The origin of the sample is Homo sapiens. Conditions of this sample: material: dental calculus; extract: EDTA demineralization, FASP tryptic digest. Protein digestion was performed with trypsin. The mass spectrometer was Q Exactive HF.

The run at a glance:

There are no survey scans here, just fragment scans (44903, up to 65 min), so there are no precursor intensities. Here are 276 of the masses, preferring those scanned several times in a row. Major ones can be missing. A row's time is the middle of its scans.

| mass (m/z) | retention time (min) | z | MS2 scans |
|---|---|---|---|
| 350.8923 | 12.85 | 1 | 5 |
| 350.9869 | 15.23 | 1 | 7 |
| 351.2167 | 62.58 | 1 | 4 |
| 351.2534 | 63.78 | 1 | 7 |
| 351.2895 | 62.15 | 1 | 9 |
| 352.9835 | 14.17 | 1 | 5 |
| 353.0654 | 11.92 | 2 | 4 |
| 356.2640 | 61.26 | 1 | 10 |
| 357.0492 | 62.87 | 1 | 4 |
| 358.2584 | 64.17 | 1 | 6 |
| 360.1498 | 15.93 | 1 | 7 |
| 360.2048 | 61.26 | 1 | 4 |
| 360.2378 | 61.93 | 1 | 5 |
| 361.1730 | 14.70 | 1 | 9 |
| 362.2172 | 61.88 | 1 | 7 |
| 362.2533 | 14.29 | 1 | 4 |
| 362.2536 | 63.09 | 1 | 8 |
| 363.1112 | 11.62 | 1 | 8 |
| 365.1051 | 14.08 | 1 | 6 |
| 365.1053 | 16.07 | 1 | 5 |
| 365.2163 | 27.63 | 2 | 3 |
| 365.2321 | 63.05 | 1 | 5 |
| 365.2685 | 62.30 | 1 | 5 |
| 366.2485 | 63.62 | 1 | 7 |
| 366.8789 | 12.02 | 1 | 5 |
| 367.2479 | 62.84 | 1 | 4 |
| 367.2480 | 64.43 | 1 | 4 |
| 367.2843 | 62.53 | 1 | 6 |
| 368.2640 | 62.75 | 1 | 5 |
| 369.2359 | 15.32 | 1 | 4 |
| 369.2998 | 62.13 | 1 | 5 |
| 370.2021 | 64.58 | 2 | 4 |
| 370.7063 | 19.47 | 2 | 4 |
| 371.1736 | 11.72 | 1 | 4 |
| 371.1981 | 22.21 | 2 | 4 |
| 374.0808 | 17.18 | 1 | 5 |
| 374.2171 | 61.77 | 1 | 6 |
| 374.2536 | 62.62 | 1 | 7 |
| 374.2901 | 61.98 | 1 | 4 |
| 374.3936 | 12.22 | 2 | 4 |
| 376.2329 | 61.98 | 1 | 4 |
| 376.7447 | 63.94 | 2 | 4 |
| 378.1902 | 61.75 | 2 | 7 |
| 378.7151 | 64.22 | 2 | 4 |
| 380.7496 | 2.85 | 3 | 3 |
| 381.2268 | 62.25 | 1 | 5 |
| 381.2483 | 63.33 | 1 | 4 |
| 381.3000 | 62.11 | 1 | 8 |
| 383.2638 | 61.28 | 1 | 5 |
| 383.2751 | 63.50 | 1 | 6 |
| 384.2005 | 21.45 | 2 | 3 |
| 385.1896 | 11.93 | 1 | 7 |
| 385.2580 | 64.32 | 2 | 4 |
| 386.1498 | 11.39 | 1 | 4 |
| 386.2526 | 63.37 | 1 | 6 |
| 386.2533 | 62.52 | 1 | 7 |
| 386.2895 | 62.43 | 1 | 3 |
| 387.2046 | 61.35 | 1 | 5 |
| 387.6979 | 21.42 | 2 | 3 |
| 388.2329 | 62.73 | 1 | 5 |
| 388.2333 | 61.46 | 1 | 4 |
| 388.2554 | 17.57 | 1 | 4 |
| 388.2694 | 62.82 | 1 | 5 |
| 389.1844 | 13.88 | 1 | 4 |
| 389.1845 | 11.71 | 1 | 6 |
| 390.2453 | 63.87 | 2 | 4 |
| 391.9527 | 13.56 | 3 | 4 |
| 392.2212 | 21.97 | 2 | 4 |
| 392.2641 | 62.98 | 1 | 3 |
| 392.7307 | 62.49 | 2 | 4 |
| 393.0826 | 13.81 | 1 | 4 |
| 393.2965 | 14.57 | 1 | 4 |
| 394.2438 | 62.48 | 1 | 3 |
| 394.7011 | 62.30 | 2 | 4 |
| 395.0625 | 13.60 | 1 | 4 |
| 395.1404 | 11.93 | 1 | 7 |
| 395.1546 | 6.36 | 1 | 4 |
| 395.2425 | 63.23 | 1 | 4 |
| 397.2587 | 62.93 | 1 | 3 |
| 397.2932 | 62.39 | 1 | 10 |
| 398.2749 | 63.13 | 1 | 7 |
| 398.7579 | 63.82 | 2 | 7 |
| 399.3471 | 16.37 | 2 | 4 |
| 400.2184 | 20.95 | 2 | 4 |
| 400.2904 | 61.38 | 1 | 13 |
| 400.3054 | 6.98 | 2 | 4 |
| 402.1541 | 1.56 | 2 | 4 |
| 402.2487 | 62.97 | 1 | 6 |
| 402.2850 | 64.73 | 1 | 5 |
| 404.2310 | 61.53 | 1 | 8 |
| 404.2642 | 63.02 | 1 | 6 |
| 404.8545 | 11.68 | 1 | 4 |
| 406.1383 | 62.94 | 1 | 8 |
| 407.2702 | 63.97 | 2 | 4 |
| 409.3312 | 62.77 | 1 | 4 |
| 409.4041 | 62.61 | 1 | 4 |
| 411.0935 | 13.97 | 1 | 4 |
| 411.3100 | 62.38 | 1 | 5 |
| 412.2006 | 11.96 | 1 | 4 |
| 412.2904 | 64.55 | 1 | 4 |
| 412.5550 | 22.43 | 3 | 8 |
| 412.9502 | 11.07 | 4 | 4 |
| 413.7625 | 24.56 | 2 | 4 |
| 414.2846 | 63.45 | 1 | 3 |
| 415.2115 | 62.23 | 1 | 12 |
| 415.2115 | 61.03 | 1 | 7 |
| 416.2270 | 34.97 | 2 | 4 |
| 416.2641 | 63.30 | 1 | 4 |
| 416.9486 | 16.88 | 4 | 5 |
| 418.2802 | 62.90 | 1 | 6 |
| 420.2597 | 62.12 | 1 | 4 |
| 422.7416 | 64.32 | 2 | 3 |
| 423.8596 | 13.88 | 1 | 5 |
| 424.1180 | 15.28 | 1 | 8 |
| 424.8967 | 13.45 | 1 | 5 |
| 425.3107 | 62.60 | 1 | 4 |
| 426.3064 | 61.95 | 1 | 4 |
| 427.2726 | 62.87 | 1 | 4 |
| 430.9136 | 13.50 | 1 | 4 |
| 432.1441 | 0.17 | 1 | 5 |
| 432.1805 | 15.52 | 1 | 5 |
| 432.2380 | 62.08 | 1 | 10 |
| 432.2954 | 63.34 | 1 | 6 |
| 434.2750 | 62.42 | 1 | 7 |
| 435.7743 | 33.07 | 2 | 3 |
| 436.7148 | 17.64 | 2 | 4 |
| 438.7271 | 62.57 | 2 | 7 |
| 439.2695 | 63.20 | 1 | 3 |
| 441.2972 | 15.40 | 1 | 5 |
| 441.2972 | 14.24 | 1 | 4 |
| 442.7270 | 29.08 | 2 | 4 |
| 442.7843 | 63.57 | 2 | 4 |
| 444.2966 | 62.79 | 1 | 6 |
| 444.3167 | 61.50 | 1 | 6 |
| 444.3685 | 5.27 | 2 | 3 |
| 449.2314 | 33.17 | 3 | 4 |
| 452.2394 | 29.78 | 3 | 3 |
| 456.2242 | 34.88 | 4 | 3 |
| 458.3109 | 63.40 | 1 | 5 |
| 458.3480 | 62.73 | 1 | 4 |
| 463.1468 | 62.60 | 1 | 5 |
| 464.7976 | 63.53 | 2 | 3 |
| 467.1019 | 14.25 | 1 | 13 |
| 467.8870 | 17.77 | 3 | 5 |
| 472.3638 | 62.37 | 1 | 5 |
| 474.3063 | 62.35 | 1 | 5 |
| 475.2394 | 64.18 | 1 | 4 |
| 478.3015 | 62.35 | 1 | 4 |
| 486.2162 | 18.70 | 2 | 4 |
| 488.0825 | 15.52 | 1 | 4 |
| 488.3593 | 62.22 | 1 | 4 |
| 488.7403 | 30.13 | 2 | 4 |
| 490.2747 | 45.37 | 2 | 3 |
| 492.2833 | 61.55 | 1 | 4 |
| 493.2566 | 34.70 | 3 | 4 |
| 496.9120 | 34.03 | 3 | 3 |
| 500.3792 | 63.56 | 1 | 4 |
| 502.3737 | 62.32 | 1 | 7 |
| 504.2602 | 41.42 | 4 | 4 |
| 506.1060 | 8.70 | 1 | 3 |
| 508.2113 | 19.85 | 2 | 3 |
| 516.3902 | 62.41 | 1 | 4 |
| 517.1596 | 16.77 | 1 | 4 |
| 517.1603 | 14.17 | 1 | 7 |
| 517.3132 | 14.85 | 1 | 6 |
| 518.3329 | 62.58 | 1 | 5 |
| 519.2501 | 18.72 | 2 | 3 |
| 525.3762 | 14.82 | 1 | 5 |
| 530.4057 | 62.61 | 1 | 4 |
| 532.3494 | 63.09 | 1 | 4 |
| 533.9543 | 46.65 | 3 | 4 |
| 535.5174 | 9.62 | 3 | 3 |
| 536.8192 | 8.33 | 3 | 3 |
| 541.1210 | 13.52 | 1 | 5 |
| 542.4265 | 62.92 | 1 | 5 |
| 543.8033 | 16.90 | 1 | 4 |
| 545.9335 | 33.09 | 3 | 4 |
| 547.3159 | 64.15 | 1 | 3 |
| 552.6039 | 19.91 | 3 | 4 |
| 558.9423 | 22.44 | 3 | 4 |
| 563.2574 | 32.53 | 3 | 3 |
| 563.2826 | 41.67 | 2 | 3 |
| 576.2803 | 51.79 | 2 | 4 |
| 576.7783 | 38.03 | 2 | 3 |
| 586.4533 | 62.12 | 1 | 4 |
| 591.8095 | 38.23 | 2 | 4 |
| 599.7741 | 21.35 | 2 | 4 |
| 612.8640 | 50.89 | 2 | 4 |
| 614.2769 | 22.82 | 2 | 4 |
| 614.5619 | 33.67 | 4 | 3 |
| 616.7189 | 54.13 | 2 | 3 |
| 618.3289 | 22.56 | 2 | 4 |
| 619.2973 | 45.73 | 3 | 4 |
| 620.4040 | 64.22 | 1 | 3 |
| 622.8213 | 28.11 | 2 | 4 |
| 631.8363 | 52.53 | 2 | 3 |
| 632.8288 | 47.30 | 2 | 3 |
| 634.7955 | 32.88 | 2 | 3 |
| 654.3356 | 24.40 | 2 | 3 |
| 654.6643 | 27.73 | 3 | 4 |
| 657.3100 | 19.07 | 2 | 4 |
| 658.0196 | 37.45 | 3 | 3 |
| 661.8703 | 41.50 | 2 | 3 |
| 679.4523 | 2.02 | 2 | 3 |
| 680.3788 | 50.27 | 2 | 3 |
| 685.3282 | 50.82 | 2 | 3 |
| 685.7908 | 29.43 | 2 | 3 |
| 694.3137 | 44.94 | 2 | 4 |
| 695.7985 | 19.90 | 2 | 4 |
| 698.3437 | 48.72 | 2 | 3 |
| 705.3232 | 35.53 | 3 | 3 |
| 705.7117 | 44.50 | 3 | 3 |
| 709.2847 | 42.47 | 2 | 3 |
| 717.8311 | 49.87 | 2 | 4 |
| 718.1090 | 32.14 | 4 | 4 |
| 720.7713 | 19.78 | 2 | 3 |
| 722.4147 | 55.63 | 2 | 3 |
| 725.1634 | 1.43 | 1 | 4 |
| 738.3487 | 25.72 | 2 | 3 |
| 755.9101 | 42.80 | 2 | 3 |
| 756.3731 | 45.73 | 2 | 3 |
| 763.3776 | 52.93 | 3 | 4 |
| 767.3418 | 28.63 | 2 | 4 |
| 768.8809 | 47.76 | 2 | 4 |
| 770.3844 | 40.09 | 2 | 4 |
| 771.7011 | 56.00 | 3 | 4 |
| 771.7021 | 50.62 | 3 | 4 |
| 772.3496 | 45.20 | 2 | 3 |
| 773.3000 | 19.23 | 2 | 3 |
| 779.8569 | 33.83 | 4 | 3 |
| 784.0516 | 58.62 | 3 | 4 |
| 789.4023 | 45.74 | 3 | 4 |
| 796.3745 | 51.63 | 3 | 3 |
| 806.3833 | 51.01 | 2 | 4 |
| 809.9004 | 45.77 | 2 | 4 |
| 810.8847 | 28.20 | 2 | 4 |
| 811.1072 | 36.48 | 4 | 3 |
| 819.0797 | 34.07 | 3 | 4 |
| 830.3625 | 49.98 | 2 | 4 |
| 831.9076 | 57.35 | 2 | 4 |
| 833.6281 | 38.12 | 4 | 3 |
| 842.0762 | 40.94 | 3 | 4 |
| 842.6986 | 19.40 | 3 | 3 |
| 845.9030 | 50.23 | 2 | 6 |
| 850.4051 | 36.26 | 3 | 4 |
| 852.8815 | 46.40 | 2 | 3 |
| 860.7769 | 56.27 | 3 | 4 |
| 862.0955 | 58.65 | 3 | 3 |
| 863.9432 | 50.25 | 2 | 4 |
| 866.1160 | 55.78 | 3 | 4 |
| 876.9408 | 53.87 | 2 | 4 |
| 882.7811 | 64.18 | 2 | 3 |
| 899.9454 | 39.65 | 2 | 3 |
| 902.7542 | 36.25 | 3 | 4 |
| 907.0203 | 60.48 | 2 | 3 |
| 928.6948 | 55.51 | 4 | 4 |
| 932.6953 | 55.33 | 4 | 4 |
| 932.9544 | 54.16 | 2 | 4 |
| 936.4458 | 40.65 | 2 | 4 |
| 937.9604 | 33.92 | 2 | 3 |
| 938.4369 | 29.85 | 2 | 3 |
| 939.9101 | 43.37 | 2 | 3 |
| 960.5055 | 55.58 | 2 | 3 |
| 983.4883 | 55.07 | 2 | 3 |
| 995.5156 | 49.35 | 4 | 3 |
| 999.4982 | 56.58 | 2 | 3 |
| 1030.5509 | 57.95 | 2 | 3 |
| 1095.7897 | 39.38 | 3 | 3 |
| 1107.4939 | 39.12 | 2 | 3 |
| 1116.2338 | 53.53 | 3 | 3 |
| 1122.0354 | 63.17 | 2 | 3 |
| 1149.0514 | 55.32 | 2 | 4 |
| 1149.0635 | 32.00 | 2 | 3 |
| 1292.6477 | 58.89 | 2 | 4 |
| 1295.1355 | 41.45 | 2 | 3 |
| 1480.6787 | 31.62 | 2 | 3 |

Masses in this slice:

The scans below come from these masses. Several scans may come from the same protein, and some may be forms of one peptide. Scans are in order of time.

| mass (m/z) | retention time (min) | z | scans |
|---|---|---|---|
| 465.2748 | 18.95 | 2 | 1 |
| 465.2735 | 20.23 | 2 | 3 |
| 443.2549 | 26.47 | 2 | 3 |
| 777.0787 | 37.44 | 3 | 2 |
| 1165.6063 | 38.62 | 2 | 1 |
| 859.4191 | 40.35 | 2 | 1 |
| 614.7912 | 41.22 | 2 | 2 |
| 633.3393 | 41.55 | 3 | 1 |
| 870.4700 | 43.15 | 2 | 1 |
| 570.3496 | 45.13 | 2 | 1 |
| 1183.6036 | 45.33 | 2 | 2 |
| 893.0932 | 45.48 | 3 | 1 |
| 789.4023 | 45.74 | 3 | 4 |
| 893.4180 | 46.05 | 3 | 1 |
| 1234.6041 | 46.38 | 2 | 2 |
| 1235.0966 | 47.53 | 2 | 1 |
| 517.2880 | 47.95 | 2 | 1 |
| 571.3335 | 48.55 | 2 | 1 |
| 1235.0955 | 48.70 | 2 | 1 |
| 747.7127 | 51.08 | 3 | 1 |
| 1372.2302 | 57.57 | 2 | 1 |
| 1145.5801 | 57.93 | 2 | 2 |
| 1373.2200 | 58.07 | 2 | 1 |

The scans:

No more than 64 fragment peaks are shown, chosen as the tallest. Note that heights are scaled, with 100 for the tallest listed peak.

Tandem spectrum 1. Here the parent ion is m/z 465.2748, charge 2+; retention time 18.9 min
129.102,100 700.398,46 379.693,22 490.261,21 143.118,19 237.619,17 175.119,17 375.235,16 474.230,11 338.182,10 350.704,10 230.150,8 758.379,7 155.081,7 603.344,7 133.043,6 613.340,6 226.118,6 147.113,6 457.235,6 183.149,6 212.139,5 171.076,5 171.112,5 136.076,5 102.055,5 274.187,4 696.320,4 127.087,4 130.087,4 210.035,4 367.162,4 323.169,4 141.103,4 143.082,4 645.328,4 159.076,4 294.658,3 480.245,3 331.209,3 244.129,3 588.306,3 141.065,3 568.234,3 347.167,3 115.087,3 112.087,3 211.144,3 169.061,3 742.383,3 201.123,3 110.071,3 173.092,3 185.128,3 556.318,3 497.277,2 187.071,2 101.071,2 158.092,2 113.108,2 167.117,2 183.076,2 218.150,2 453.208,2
ID: TKPLN(+0.98)TVR
Probability correct: 0.99
Source protein: Collagen alpha-1(XII) chain (COL12A1, Q99715)
Fragment ions:
mz,ion
112.087,Imm-R-NH3
158.092,y1-NH3+
175.119,y1+
212.139,b2-H2O+
230.150,b2+
274.187,y2+
350.704,y6++
375.235,y3+
490.261,y4+
603.344,y5+
700.398,y6+

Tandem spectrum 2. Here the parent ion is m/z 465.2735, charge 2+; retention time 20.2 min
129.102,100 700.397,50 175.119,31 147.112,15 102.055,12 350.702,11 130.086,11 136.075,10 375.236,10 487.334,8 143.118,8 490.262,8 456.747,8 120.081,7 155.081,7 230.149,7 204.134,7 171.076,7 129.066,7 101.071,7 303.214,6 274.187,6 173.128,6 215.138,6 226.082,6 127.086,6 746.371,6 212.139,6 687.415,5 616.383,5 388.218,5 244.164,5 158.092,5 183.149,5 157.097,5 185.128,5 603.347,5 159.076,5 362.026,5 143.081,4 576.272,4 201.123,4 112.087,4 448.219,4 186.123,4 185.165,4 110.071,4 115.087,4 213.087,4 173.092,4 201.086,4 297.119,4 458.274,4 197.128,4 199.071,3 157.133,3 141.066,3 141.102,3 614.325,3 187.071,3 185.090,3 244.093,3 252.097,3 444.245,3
The same precursor as scan 1. The peaks in common include scan 1's b2+, y1+, y2+, y3+, y4+, y5+, y6+ and y6++.
ID: TKPLN(+0.98)TVR
Probability correct: 0.99
Source protein: Collagen alpha-1(XII) chain (COL12A1, Q99715)
Fragment ions:
mz,ion
112.087,Imm-R-NH3
158.092,y1-NH3+
175.119,y1+
212.139,b2-H2O+
230.149,b2+
274.187,y2+
350.702,y6++
375.236,y3+
490.262,y4+
603.347,y5+
700.397,y6+

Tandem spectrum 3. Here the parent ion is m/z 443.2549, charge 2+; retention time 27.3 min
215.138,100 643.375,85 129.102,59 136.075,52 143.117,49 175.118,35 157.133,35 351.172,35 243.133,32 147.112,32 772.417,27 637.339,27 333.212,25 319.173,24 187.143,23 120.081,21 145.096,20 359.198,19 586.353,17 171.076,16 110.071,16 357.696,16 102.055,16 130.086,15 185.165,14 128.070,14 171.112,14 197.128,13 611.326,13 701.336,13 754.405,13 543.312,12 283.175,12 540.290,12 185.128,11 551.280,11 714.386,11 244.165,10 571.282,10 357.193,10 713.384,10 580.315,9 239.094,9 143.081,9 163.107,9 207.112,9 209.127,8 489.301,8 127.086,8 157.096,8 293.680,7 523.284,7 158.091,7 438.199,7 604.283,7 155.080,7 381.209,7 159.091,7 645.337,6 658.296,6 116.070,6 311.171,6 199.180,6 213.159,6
ID: LEGPGVSVK
Probability correct: 0.99
Source protein: Collagen alpha-1(XII) chain (COL12A1, Q99715)
Fragment ions:
mz,ion
102.055,Imm-E
129.102,y1-H2O+
130.086,y1-NH3+
147.112,y1+
215.138,a2+
243.133,b2+
293.680,y6++
311.171,internal GPGV
333.212,y3+
489.301,y5+
586.353,y6+
643.375,y7+
754.405,y8-H2O+
772.417,y8+

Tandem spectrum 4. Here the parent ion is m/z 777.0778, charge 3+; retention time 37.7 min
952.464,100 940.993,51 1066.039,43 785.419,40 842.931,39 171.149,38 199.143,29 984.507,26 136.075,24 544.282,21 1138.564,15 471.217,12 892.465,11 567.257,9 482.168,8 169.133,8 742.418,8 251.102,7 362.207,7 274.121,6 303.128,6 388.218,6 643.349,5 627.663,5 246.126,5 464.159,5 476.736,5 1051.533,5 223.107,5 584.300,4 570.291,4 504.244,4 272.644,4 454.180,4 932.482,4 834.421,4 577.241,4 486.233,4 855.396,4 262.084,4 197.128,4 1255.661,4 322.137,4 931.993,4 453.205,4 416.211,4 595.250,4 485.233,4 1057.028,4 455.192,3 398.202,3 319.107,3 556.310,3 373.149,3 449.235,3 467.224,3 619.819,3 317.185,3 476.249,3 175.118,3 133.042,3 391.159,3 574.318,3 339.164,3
ID: VVYSPVDGTRPSESIVVPGNTR
Probability correct: 0.99
Source protein: Collagen alpha-1(XII) chain (COL12A1, Q99715)
Fragment ions:
mz,ion
136.075,Imm-Y
169.133,internal PV-CO
171.149,a2+
175.118,y1+
197.128,internal PV
199.143,b2+
223.107,internal YS-CO
251.102,internal YS
272.644,y5++
362.207,b3+
449.235,b4+
544.282,y5+
619.819,y12-NH3++
643.349,y6+
742.418,y7+
785.419,y15++
834.421,y16-NH3++
842.931,y16++
892.465,y17++
931.993,y18-H2O++
932.482,y18-NH3++
940.993,y18++
984.507,y19++
1057.028,y20-H2O++
1066.039,y20++
1255.661,y12+
Probable co-eluting peptide: STGGISVPGPMGPSGPR [z=2] - b4+ 303.128, b5+ 416.211, y10+ 952.464, y11+ 1051.533, y12+ 1138.564

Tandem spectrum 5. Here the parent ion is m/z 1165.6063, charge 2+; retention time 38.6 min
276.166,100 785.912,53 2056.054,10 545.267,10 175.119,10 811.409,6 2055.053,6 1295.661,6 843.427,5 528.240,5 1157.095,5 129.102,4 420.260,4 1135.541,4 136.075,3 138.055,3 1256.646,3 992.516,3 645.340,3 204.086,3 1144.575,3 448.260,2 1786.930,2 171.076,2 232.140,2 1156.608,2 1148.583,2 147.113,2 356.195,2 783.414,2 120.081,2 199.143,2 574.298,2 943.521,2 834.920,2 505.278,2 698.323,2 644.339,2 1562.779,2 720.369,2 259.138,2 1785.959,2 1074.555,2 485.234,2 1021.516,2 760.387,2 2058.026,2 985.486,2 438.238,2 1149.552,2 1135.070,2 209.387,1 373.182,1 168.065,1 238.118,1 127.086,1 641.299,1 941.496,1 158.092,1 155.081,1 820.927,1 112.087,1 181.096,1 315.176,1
Compared with scan 4, the neutral mass is about 0.99 Da heavier. Recurring here: scan 4's b2+ and y1+. Shifted by that mass, divided by the ion's charge: scan 4's y5+ to 545.267, y6+ to 644.339, y12+ to 1256.646, y15++ to 785.912, y16++ to 843.427.
ID: VVYSPVDGTRPSESIVVPGN(+0.98)TR
Probability correct: 0.90
Source protein: Collagen alpha-1(XII) chain (COL12A1, Q99715)
Fragment ions:
mz,ion
112.087,Imm-R-NH3
127.086,internal PG-CO
136.075,Imm-Y
155.081,internal PG
158.092,y1-NH3+
175.119,y1+
199.143,b2+
259.138,y2-NH3+
276.166,y2+
315.176,internal GTR
373.182,y3-H2O+
528.240,y5-NH3+
545.267,y5+
644.339,y6+
760.387,b7+
785.912,y15++
843.427,y16++
943.521,y9+
1074.555,b10+
1156.608,prec-H2O++
1157.095,prec-NH3++
1256.646,y12+
2055.053,b20+
2056.054,b20+ iso1

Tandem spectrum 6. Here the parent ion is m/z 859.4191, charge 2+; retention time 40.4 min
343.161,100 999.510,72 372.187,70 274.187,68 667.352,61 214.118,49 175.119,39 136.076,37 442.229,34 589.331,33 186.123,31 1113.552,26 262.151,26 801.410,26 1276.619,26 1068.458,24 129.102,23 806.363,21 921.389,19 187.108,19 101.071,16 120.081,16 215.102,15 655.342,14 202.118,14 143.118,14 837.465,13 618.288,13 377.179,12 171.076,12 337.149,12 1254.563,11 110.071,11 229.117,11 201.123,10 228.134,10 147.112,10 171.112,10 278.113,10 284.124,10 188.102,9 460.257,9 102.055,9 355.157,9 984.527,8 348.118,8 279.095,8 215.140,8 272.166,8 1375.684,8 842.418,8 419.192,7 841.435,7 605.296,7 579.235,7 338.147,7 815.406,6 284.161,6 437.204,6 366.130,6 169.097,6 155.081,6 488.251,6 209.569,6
ID: N(+0.98)VQVYNPTPN(+0.98)SLDVR
Probability correct: 0.60
Not ruled out: NVQ(+0.98)VYNPTPN(+0.98)SLDVR (confidence 0.40)
Localization is not certain.
Source protein: Collagen alpha-1(XII) chain (COL12A1, Q99715)
Fragment ions, assuming the first:
mz,ion
101.071,Imm-Q
136.076,Imm-Y
175.119,y1+
187.108,a2+
201.123,internal SL
215.102,b2+
228.134,internal VQ
229.117,internal LD
274.187,y2+
278.113,internal YN
343.161,b3+
372.187,y3-NH3+
377.179,internal VYN
442.229,b4+
589.331,y5+
605.296,b5+
801.410,y7+
999.510,y9+
1113.552,y10+
1276.619,y11+
1375.684,y12+

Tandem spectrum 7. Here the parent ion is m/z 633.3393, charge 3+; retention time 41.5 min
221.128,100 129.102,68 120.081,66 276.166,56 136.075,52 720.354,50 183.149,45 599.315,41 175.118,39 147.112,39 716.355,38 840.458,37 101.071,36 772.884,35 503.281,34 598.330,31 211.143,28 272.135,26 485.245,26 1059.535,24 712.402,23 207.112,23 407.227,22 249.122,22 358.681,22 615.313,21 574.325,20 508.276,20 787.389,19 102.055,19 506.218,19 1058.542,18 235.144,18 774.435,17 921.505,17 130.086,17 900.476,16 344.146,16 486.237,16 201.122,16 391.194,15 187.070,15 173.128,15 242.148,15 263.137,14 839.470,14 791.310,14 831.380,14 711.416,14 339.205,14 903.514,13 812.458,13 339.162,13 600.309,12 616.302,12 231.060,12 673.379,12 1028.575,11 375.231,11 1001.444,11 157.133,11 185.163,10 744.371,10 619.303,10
ID: RN(+0.98)N(+0.98)VILQPLQPDTPYK
Probability correct: 0.40
Not ruled out: RN(+0.98)NVILQ(+0.98)PLQPDTPYK (confidence 0.35); RN(+0.98)NVILQPLQ(+0.98)PDTPYK (confidence 0.15)
Localization is not certain.
Source protein: Collagen alpha-1(XII) chain (COL12A1, Q99715)
Fragment ions, assuming the first:
mz,ion
101.071,Imm-Q
129.102,y1-H2O+
130.086,y1-NH3+
136.075,Imm-Y
147.112,y1+
272.135,b2+
339.205,internal LQP
407.227,y3+
486.237,b4+
508.276,y4+
599.315,b5+
712.402,b6+
720.354,y6+
812.458,a7+
831.380,y7-NH3+
840.458,b7+
1058.542,y9+

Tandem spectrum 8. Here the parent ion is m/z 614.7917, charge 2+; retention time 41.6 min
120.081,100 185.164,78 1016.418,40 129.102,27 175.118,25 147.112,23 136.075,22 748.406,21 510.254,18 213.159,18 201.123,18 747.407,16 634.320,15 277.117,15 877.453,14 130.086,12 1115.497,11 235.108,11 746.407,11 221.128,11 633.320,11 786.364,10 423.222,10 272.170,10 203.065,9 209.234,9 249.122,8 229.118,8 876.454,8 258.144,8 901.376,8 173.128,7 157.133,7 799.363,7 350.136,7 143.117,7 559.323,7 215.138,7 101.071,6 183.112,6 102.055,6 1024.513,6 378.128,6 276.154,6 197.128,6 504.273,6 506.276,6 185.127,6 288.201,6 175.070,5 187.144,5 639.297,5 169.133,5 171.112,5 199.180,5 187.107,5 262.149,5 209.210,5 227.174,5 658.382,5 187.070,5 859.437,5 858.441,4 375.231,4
ID: IVDDFESFEK
Probability correct: 0.99
Source protein: Collagen alpha-1(XII) chain (COL12A1, Q99715)
Fragment ions:
mz,ion
102.055,Imm-E
120.081,Imm-F
129.102,y1-H2O+
130.086,y1-NH3+
147.112,y1+
185.164,a2+
213.159,b2+
235.108,internal SF
249.122,internal FE-CO
258.144,y2-H2O+
276.154,y2+
277.117,internal FE
378.128,internal DDF
423.222,y3+
510.254,y4+
639.297,y5+
786.364,y6+
1016.418,y8+

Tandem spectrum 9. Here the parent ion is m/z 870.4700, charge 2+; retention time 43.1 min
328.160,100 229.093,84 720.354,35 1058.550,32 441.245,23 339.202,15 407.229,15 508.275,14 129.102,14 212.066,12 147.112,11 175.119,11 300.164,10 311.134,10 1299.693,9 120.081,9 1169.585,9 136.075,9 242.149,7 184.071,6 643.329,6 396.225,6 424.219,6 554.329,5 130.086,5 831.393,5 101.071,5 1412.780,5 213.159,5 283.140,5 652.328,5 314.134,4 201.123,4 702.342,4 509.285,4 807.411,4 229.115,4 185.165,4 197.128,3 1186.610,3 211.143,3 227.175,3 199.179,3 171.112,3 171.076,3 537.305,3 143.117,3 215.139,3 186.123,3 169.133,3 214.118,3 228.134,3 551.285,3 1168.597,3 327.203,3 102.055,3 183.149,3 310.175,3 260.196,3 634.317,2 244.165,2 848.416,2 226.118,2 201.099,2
ID: NNVILQPLQPDTPYK
Probability correct: 0.99
Source protein: Collagen alpha-1(XII) chain (COL12A1, Q99715)
Fragment ions:
mz,ion
101.071,Imm-Q
129.102,y1-H2O+
130.086,y1-NH3+
136.075,Imm-Y
147.112,y1+
183.149,internal PL-CO
185.165,internal VI-CO
186.123,internal NV-CO
199.179,internal IL-CO
201.099,a2+
211.143,internal PL
212.066,b2-NH3+
213.159,internal VI
214.118,internal NV
226.118,internal QP
227.175,internal IL
229.093,b2+
242.149,internal LQ
300.164,a3+
310.175,y2+
311.134,b3-NH3+
314.134,internal PDT
327.203,internal NVI
328.160,b3+
339.202,internal LQP
407.229,y3+
424.219,b4-NH3+
441.245,b4+
508.275,y4+
537.305,b5-NH3+
551.285,internal PLQPD
554.329,b5+
652.328,internal PLQPDT
702.342,y6-H2O+
720.354,y6+
831.393,y7-NH3+
848.416,y7+
1058.550,y9+
1168.597,y10-H2O+
1169.585,y10-NH3+
1186.610,y10+
1299.693,y11+
1412.780,y12+

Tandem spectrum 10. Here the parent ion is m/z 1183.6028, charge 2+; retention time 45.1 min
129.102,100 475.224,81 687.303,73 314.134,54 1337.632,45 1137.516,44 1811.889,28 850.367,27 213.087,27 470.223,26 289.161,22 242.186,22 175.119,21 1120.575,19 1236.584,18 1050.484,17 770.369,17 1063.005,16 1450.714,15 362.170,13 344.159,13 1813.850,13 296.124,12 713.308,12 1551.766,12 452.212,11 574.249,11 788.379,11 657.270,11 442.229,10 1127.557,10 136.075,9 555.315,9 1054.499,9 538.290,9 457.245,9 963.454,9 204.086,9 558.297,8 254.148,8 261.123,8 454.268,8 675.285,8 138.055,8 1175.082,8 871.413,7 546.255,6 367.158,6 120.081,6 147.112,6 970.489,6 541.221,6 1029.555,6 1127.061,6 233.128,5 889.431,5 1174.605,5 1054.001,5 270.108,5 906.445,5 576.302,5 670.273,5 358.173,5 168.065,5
ID: LKPDTPYTITVSSLYPDGEGGR
Probability correct: 0.99
Source protein: Collagen alpha-1(XII) chain (COL12A1, Q99715)
Fragment ions:
mz,ion
136.075,Imm-Y
175.119,y1+
213.087,internal PD
233.128,internal PY-CO
242.186,b2+
261.123,internal PY
270.108,internal PDG
289.161,y3+
296.124,internal PDT-H2O
314.134,internal PDT
344.159,internal TPY-H2O
362.170,internal TPY
442.229,internal KPDT
454.268,b4+
475.224,y5+
538.290,b5-NH3+
555.315,b5+
574.249,internal PDTPY
576.302,internal PYTIT
670.273,y7-NH3+
687.303,y7+
850.367,y8+
906.445,y17++
963.454,y9+
1029.555,b9+
1050.484,y10+
1054.001,y20-H2O++
1054.499,y20-NH3++
1063.005,y20++
1127.061,y21++
1127.557,y21++ iso1
1137.516,y11+
1174.605,prec-H2O++
1175.082,prec-NH3++
1236.584,y12+
1337.632,y13+
1450.714,y14+
1551.766,y15+
1811.889,y17+

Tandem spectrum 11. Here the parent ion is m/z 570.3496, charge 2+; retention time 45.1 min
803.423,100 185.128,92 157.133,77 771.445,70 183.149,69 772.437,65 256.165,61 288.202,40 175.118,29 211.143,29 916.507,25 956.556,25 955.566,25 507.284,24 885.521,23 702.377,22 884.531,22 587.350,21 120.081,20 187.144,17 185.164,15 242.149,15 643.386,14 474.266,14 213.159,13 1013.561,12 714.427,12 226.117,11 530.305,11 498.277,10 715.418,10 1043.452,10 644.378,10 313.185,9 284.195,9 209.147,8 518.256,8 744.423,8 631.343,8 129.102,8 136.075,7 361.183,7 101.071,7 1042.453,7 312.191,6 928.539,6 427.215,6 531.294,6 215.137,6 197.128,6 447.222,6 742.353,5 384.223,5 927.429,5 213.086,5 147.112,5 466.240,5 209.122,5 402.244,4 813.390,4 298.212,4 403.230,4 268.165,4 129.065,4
ID: ALALGALQNIR
Probability correct: 0.99
Source protein: Collagen alpha-1(XII) chain (COL12A1, Q99715)
Fragment ions:
mz,ion
101.071,Imm-Q
157.133,a2+
175.118,y1+
185.128,b2+
242.149,internal ALG
256.165,b3+
288.202,y2+
298.212,internal LAL
313.185,internal ALQ
402.244,y3+
530.305,y4+
643.386,y5+
714.427,y6+
771.445,y7+
884.531,y8+
955.566,y9+

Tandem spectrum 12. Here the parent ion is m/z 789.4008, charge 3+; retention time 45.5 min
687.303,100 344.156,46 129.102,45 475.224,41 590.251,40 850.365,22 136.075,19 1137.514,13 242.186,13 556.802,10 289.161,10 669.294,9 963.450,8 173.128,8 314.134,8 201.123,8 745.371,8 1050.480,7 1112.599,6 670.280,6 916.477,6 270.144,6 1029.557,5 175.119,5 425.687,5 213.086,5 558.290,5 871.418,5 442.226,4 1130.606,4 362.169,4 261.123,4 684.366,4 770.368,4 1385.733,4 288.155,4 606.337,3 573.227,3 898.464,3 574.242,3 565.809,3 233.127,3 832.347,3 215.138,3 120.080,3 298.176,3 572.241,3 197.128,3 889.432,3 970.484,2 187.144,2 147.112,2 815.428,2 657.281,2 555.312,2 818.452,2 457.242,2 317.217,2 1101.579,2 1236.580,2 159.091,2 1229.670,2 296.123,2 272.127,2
The same neutral mass as scan 10, in a different charge state and at about the same time. Shared peaks include that scan's y3+, y5+, y7+, y8+, y9+, y10+, y11+ and y12+.
ID: LKPDTPYTITVSSLYPDGEGGR
Probability correct: 0.99
Source protein: Collagen alpha-1(XII) chain (COL12A1, Q99715)
Fragment ions:
mz,ion
136.075,Imm-Y
173.128,internal TV-CO
175.119,y1+
187.144,internal TI-CO
197.128,internal TI-H2O
201.123,internal TV
213.086,internal PD
215.138,internal TI
233.127,internal PY-CO
242.186,b2+
261.123,internal PY
270.144,internal TVS-H2O
288.155,internal TVS
289.161,y3+
296.123,internal PDT-H2O
314.134,internal PDT
344.156,y7++
362.169,internal TPY
425.687,y8++
442.226,internal KPDT
475.224,y5+
555.312,b5+
556.802,b10-H2O++
565.809,b10++
572.241,y6-H2O+
573.227,y6-NH3+
590.251,y6+
606.337,b11-H2O++
669.294,y7-H2O+
670.280,y7-NH3+
687.303,y7+
815.428,b7+
850.365,y8+
898.464,b8-H2O+
916.477,b8+
963.450,y9+
1029.557,b9+
1050.480,y10+
1112.599,b10-H2O+
1130.606,b10+
1137.514,y11+
1229.670,b11+
1236.580,y12+
1385.733,b13-H2O+

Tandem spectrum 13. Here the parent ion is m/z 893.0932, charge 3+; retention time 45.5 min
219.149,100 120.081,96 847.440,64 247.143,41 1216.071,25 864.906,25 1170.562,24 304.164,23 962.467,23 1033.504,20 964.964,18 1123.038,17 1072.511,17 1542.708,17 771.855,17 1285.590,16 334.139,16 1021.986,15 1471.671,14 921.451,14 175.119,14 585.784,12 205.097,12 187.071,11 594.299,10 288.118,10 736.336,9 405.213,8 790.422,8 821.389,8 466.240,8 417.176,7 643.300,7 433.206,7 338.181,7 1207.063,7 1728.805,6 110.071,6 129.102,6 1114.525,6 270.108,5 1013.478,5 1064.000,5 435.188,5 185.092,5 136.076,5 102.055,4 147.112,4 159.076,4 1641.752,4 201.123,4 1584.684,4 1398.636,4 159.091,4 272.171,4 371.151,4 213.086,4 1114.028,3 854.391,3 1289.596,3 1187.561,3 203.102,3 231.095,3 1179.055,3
ID: VFGETTNSLSVAWDHADGPVQQYR
Probability correct: 0.99
Source protein: Collagen alpha-1(XII) chain (COL12A1, Q99715)
Fragment ions:
mz,ion
102.055,Imm-E
110.071,Imm-H
120.081,Imm-F
136.076,Imm-Y
159.076,internal GE-CO
159.091,Imm-W
175.119,y1+
185.092,internal TT-H2O
187.071,internal GE
201.123,internal SL
203.102,internal TT
205.097,internal FG
213.086,internal ET-H2O
219.149,a2+
231.095,internal ET
247.143,b2+
270.108,internal DGP
288.118,internal GET
304.164,b3+
334.139,internal FGE
338.181,y2+
405.213,a4+
433.206,b4+
435.188,internal FGET
466.240,y3+
585.784,y10++
594.299,y4+
643.300,y11++
736.336,y12++
771.855,y13++
790.422,y6+
821.389,y14++
847.440,y7+
864.906,y15++
921.451,y16++
962.467,y8+
964.964,y17++
1013.478,y18-NH3++
1021.986,y18++
1033.504,y9+
1064.000,y19-NH3++
1072.511,y19++
1114.028,y20-H2O++
1114.525,y20-NH3++
1123.038,y20++
1170.562,y10+
1187.561,y21++
1207.063,y22-H2O++
1216.071,y22++
1285.590,y11+
1289.596,y23++
1471.671,y12+
1542.708,y13+
1728.805,y15+

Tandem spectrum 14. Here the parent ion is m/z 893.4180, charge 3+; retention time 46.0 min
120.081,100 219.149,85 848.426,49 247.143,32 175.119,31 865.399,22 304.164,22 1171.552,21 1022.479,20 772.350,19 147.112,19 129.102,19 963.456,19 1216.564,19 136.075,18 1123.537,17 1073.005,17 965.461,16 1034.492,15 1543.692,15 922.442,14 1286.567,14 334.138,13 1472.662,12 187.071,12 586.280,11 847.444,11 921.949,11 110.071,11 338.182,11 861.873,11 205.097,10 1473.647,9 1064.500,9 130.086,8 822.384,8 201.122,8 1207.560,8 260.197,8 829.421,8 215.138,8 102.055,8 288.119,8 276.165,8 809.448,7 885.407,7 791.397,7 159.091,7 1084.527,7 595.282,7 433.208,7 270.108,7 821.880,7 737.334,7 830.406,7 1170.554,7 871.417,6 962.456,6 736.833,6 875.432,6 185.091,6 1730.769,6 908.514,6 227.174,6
Compared with scan 13, this peptide measures about 0.97 Da heavier. Recurring here: scan 13's b2+, b3+, b4+, y1+ and y2+. Moved by the same mass: that scan's y4+ to 595.282, y6+ to 791.397, y7+ to 848.426, y8+ to 963.456, y9+ to 1034.492.
ID: VFGETTNSLSVAWDHADGPVQQ(+0.98)YR
Probability correct: 0.55
Not ruled out: VFGETTNSLSVAWDHADGPVQ(+0.98)QYR (confidence 0.40)
Localization is not certain.
Source protein: Collagen alpha-1(XII) chain (COL12A1, Q99715)
Fragment ions, assuming the first:
mz,ion
102.055,Imm-E
110.071,Imm-H
120.081,Imm-F
136.075,Imm-Y
159.091,Imm-W
175.119,y1+
187.071,internal GE
201.122,internal SL
205.097,internal FG
219.149,a2+
247.143,b2+
270.108,internal DGP
288.119,internal GET
304.164,b3+
334.138,internal FGE
338.182,y2+
433.208,b4+
586.280,y10++
595.282,y4+
736.833,y12++
737.334,y12++ iso1
772.350,y13++
791.397,y6+
821.880,y14++
822.384,y14++ iso1
848.426,y7+
865.399,y15++
921.949,y16++
963.456,y8+
965.461,y17++
1022.479,y18++
1034.492,y9+
1064.500,y19-NH3++
1073.005,y19++
1123.537,y20++
1171.552,y10+
1207.560,y22-H2O++
1216.564,y22++
1286.567,y11+
1472.662,y12+
1543.692,y13+

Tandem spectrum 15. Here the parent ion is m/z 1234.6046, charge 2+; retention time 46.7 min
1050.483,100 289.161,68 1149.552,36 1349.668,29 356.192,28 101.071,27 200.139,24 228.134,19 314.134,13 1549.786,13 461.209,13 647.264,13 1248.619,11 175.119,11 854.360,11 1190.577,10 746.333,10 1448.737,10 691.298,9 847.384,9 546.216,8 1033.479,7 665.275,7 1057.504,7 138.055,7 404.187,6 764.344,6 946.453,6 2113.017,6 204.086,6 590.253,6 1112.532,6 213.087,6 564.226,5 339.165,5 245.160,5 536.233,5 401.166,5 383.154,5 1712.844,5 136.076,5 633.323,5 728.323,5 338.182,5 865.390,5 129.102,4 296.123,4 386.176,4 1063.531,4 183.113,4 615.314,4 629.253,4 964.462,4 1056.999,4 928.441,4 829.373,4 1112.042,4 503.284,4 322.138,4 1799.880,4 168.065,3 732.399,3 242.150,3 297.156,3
ID: NLQPDTSYTVTVVPVYTEGDGGR
Probability correct: 0.99
Source protein: Collagen alpha-1(XII) chain (COL12A1, Q99715)
Fragment ions:
mz,ion
101.071,Imm-Q
136.076,Imm-Y
175.119,y1+
200.139,a2+
213.087,internal PD
228.134,b2+
242.150,internal LQ
289.161,y3+
296.123,internal PDT-H2O
314.134,internal PDT
338.182,b3-H2O+
339.165,b3-NH3+
356.192,b3+
386.176,y4-H2O+
401.166,internal PDTS
404.187,y4+
461.209,y5+
564.226,internal PDTSY
590.253,y6+
665.275,internal PDTSYT
691.298,y7+
854.360,y8+
1050.483,y10+
1056.999,y20++
1057.504,y20++ iso1
1112.532,y21-NH3++
1149.552,y11+
1248.619,y12+
1349.668,y13+
1448.737,y14+
1549.786,y15+
1712.844,y16+
1799.880,y17+
2113.017,y20+

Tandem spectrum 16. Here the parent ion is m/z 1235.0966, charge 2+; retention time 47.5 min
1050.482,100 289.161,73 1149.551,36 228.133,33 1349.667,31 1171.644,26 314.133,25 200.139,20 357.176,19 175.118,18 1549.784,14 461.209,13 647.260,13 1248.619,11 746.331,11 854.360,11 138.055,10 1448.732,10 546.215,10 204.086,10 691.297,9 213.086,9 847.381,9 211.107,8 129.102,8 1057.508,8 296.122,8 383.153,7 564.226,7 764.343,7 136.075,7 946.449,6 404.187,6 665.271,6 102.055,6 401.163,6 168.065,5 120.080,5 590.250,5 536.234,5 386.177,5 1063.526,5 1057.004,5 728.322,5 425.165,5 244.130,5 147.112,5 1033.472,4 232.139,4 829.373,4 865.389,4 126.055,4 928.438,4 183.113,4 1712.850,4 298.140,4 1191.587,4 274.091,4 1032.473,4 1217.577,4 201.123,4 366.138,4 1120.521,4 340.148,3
Relative to scan 15, the neutral mass is about 0.98 Da heavier. The peaks in common include that scan's y10+, y11+, y12+, y13+, y14+, y15+, y16+ and y20++. Shifted by that mass: that scan's b3+ to 357.176.
ID: NLQ(+0.98)PDTSYTVTVVPVYTEGDGGR
Probability correct: 0.95
Source protein: Collagen alpha-1(XII) chain (COL12A1, Q99715)
Fragment ions:
mz,ion
102.055,Imm-E
136.075,Imm-Y
175.118,y1+
183.113,internal TV-H2O
200.139,a2+
201.123,internal TV
211.107,b2-NH3+
213.086,internal PD
228.133,b2+
232.139,y2+
289.161,y3+
296.122,internal PDT-H2O
314.133,internal PDT
340.148,b3-NH3+
357.176,b3+
386.177,y4-H2O+
401.163,internal PDTS
404.187,y4+
461.209,y5+
564.226,internal PDTSY
590.250,y6+
665.271,internal PDTSYT
691.297,y7+
854.360,y8+
1032.473,y10-H2O+
1033.472,y10-H2O+ iso1
1050.482,y10+
1057.004,y20++
1057.508,y20++ iso1
1120.521,b10+
1149.551,y11+
1248.619,y12+
1349.667,y13+
1448.732,y14+
1549.784,y15+
1712.850,y16+

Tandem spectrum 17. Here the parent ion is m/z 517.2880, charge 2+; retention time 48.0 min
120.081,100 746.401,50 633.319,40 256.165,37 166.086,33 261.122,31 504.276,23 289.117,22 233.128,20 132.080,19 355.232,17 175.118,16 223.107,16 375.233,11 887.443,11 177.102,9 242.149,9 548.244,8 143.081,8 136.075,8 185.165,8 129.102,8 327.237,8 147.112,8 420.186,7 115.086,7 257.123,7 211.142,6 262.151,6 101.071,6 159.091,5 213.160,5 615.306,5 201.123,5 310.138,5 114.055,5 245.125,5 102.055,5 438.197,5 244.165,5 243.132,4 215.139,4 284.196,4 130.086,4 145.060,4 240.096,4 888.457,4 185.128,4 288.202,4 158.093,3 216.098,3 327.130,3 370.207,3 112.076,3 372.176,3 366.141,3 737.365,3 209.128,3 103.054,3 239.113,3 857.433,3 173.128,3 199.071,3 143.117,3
ID: AALVIQQSGF
Probability correct: 0.99
Source protein: Collagen alpha-1(XII) chain (COL12A1, Q99715)
Fragment ions:
mz,ion
101.071,Imm-Q
115.086,a2+
120.081,Imm-F
143.081,b2+
166.086,y1+
223.107,y2+
256.165,b3+
284.196,internal ALV
310.138,y3+
327.237,a4+
355.232,b4+
370.207,internal IQQ
420.186,y4-H2O+
438.197,y4+
548.244,y5-H2O+

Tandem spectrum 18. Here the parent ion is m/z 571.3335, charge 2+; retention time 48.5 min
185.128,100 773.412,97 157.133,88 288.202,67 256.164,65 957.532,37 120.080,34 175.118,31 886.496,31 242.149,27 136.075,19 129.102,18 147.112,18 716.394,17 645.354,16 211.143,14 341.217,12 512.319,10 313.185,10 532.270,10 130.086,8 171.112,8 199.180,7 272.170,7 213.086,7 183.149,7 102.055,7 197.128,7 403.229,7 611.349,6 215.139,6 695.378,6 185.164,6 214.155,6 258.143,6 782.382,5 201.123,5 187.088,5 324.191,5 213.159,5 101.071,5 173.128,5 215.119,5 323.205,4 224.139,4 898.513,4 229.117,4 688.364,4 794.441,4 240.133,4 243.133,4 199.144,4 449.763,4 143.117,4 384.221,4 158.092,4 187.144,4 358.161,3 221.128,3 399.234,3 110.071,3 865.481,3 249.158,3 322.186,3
Against scan 11, this peptide measures about 1.97 Da heavier. The peaks in common include that scan's b2+, b3+, y1+ and y2+. Moved by the same mass: scan 11's y4+ to 532.270, y5+ to 645.354, y6+ to 716.394, y7+ to 773.412, y8+ to 886.496.
ID: ALALGALQ(+0.98)N(+0.98)IR
Probability correct: 0.99
Source protein: Collagen alpha-1(XII) chain (COL12A1, Q99715)
Fragment ions:
mz,ion
143.117,internal LG-CO
157.133,a2+
158.092,y1-NH3+
171.112,internal LG
175.118,y1+
185.128,b2+
201.123,internal N(+0.98)I-CO
215.139,internal LQ(+0.98)-CO
229.117,internal N(+0.98)I
242.149,internal ALG
243.133,internal LQ(+0.98)
256.164,b3+
288.202,y2+
313.185,internal ALGA
358.161,internal LQ(+0.98)N(+0.98)
403.229,y3+
532.270,y4+
645.354,y5+
716.394,y6+
773.412,y7+
886.496,y8+
957.532,y9+

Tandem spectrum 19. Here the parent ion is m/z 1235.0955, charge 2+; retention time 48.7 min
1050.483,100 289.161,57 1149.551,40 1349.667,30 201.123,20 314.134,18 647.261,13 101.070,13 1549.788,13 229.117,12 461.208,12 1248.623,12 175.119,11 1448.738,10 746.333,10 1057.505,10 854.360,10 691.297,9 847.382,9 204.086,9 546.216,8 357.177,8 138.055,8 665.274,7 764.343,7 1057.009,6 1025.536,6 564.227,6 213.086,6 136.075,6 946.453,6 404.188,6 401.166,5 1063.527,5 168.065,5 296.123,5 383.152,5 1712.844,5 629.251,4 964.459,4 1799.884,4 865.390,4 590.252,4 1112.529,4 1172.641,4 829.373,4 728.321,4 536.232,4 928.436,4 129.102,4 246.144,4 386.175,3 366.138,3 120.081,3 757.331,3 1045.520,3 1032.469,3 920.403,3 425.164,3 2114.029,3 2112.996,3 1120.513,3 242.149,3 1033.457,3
The same precursor as scan 16. A modification may sit on another residue here, which would move the fragments between the two sites. Shared peaks include that scan's y10+, y11+, y12+, y13+, y14+, y15+, y16+ and y20++.
ID: N(+0.98)LQPDTSYTVTVVPVYTEGDGGR
Probability correct: 0.95
Source protein: Collagen alpha-1(XII) chain (COL12A1, Q99715)
Fragment ions:
mz,ion
101.070,Imm-Q
136.075,Imm-Y
175.119,y1+
201.123,a2+
213.086,internal PD
229.117,b2+
242.149,internal LQ
289.161,y3+
296.123,internal PDT-H2O
314.134,internal PDT
357.177,b3+
386.175,y4-H2O+
401.166,internal PDTS
404.188,y4+
461.208,y5+
564.227,internal PDTSY
590.252,y6+
665.274,internal PDTSYT
691.297,y7+
757.331,b7+
854.360,y8+
920.403,b8+
1032.469,y10-H2O+
1033.457,y10-NH3+
1050.483,y10+
1057.009,y20++
1057.505,y20++ iso1
1112.529,y21-NH3++
1120.513,b10+
1149.551,y11+
1248.623,y12+
1349.667,y13+
1448.738,y14+
1549.788,y15+
1712.844,y16+
1799.884,y17+
2112.996,y20+

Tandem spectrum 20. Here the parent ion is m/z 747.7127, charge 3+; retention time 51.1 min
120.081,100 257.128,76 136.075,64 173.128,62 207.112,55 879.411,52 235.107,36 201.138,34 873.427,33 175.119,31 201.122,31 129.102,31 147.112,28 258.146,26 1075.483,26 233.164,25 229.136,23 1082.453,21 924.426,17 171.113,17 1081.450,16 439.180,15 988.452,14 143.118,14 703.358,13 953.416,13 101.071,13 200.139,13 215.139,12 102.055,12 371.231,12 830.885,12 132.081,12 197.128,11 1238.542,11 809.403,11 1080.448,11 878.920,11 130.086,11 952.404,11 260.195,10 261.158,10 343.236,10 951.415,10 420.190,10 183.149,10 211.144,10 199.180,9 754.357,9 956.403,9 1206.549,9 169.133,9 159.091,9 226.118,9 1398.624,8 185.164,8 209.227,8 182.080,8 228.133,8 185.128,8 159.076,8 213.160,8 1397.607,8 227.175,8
ID: TVGLLPPQ(+0.98)N(+0.98)IHISDEWYTR
Probability correct: 0.95
Source protein: Collagen alpha-1(XII) chain (COL12A1, Q99715)
Fragment ions:
mz,ion
102.055,Imm-E
136.075,Imm-Y
159.091,Imm-W
173.128,a2+
175.119,y1+
201.122,b2+
258.146,b3+
343.236,a4+
371.231,b4+
439.180,internal PPQ(+0.98)N(+0.98)
754.357,y5+
830.885,y13++
879.411,y14++
956.403,y7+
1206.549,y9+

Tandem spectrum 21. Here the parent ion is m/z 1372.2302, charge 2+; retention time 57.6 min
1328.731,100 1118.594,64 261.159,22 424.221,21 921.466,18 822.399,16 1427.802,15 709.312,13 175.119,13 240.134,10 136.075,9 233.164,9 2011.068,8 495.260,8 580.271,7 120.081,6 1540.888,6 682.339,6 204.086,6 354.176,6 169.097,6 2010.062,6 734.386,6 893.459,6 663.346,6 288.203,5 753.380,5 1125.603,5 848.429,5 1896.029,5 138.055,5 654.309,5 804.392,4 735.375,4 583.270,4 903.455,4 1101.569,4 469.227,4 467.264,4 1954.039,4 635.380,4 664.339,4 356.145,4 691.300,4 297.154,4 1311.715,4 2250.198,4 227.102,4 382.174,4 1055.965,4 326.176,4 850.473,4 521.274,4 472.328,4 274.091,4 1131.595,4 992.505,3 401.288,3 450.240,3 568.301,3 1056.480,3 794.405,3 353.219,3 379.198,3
ID: LFYAPAAGGPEELVPIPGNTNYAILR
Probability correct: 0.99
Source protein: Collagen alpha-1(XII) chain (COL12A1, Q99715)
Fragment ions:
mz,ion
120.081,Imm-F
136.075,Imm-Y
169.097,internal AP
175.119,y1+
227.102,internal PE
233.164,a2+
240.134,internal APA
261.159,b2+
288.203,y2+
297.154,internal PAAG
354.176,internal PAAGG
356.145,internal PEE
382.174,internal FYA
401.288,y3+
424.221,b3+
467.264,a4+
469.227,internal PEEL
472.328,y4+
495.260,b4+
568.301,internal PEELV
635.380,y5+
663.346,b6+
734.386,b7+
848.429,b9+
850.473,y7+
1101.569,y10-NH3+
1118.594,y10+
1311.715,y12-NH3+
1328.731,y12+
1427.802,y13+
1540.888,y14+
1896.029,y17+
2010.062,y19+
2011.068,y19+ iso1

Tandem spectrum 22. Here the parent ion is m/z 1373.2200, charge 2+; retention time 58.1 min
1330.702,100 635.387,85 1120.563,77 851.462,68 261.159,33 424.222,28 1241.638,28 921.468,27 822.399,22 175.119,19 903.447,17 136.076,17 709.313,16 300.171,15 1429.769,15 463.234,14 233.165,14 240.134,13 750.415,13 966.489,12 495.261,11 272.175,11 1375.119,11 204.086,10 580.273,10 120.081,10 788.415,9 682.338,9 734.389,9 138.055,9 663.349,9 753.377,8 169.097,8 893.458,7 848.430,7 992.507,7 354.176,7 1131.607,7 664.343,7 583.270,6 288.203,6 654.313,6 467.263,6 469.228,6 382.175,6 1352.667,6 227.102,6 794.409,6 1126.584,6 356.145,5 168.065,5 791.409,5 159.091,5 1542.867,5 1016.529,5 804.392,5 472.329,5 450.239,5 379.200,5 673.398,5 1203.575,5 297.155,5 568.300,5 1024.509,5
Against scan 21, the neutral mass is about 1.98 Da heavier. Recurring here: scan 21's b4+, b6+, b7+, b9+, y1+, y2+, y4+ and y5+. Moved by the same mass: that scan's y10+ to 1120.563, y12+ to 1330.702, y13+ to 1429.769, y14+ to 1542.867.
ID: LFYAPAAGGPEELVPIPGN(+0.98)TN(+0.98)YAILR
Probability correct: 0.90
Source protein: Collagen alpha-1(XII) chain (COL12A1, Q99715)
Fragment ions:
mz,ion
120.081,Imm-F
136.076,Imm-Y
169.097,internal AP
175.119,y1+
227.102,internal PE
233.165,a2+
240.134,internal APA
261.159,b2+
288.203,y2+
297.155,internal PAAG
354.176,internal PAAGG
356.145,internal PEE
382.175,internal FYA
424.222,b3+
467.263,a4+
469.228,internal PEEL
472.329,y4+
495.261,b4+
568.300,internal PEELV
635.387,y5+
663.349,b6+
734.389,b7+
750.415,y6+
791.409,b8+
848.430,b9+
851.462,y7+
966.489,y8+
1120.563,y10+
1203.575,b12+
1330.702,y12+
1429.769,y13+
1542.867,y14+

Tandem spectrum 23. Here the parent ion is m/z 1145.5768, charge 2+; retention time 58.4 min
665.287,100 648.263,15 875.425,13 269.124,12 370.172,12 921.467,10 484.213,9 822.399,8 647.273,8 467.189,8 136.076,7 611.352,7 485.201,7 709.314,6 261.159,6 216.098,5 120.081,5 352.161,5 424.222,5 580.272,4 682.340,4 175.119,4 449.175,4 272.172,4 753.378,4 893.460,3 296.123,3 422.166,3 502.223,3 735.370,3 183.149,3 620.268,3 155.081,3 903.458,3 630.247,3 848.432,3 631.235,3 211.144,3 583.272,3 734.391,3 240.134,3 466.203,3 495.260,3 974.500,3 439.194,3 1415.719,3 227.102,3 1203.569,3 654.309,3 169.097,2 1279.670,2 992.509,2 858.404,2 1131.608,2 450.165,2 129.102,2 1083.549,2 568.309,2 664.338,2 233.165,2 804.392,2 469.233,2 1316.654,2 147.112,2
Compared with scan 21, this peptide measures about 453.31 Da lighter. The peaks in common include scan 21's b2+, b3+, b4+, b7+ and b9+. Moved by the same mass: scan 21's y10+ to 665.287 (y6+ here), y12+ to 875.425 (y8+ here), y13+ to 974.500 (y9+ here).
ID: LFYAPAAGGPEELVPIPGNTNY
Probability correct: 0.90
Source protein: Collagen alpha-1(XII) chain (COL12A1, Q99715)
Fragment ions:
mz,ion
120.081,Imm-F
136.076,Imm-Y
155.081,internal GP
169.097,internal AP
183.149,internal PI-CO
211.144,internal PI
216.098,internal NT
227.102,internal PE
233.165,a2+
240.134,internal APA
261.159,b2+
269.124,internal PGN
296.123,y2+
370.172,internal PGNT
424.222,b3+
484.213,internal PGNTN
495.260,b4+
647.273,y6-H2O+
648.263,y6-NH3+
665.287,y6+
734.391,b7+
848.432,b9+
858.404,y8-NH3+
875.425,y8+
974.500,y9+
1203.569,b12+
1316.654,b13+
1415.719,b14+

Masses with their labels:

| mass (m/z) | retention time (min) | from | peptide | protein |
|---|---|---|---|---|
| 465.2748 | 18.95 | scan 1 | TKPLN(+0.98)TVR | COL12A1 |
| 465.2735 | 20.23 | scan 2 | TKPLN(+0.98)TVR | COL12A1 |
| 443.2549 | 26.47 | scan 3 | LEGPGVSVK | COL12A1 |
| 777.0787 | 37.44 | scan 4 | VVYSPVDGTRPSESIVVPGNTR | COL12A1 |
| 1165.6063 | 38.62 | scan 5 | VVYSPVDGTRPSESIVVPGN(+0.98)TR | COL12A1 |
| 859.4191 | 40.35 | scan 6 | N(+0.98)VQVYNPTPN(+0.98)SLDVR (site uncertain) | COL12A1 |
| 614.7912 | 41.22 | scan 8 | IVDDFESFEK | COL12A1 |
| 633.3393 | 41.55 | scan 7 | RN(+0.98)N(+0.98)VILQPLQPDTPYK (site uncertain) | COL12A1 |
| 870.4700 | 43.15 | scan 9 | NNVILQPLQPDTPYK | COL12A1 |
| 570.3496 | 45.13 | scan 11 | ALALGALQNIR | COL12A1 |
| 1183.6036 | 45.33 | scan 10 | LKPDTPYTITVSSLYPDGEGGR | COL12A1 |
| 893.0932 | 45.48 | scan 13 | VFGETTNSLSVAWDHADGPVQQYR | COL12A1 |
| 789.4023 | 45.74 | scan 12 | LKPDTPYTITVSSLYPDGEGGR | COL12A1 |
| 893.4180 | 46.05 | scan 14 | VFGETTNSLSVAWDHADGPVQQ(+0.98)YR (site uncertain) | COL12A1 |
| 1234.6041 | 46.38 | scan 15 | NLQPDTSYTVTVVPVYTEGDGGR | COL12A1 |
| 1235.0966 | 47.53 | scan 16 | NLQ(+0.98)PDTSYTVTVVPVYTEGDGGR | COL12A1 |
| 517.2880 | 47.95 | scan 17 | AALVIQQSGF | COL12A1 |
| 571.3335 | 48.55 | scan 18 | ALALGALQ(+0.98)N(+0.98)IR | COL12A1 |
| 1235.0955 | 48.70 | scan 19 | N(+0.98)LQPDTSYTVTVVPVYTEGDGGR | COL12A1 |
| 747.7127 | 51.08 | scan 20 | TVGLLPPQ(+0.98)N(+0.98)IHISDEWYTR | COL12A1 |
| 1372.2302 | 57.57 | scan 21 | LFYAPAAGGPEELVPIPGNTNYAILR | COL12A1 |
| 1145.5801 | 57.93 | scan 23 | LFYAPAAGGPEELVPIPGNTNY | COL12A1 |
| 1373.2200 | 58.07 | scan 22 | LFYAPAAGGPEELVPIPGN(+0.98)TN(+0.98)YAILR | COL12A1 |

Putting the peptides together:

- Scans 1, 2, 3, 4, 5, 6, 7, 8, 9, 10, 11, 12, 13, 14, 15, 16, 17, 18, 19, 20, 21, 22 and 23: 15 peptides of Collagen alpha-1(XII) chain (COL12A1, Q99715). These scans cover residues 1813-1834, 1841-1848, 1876-1924, 1939-1953, 1966-1987, 2033-2056, 2077-2092, 2113-2131, 2279-2287, 2385-2395, 2444-2453 and 2482-2491 of its 3063 residues.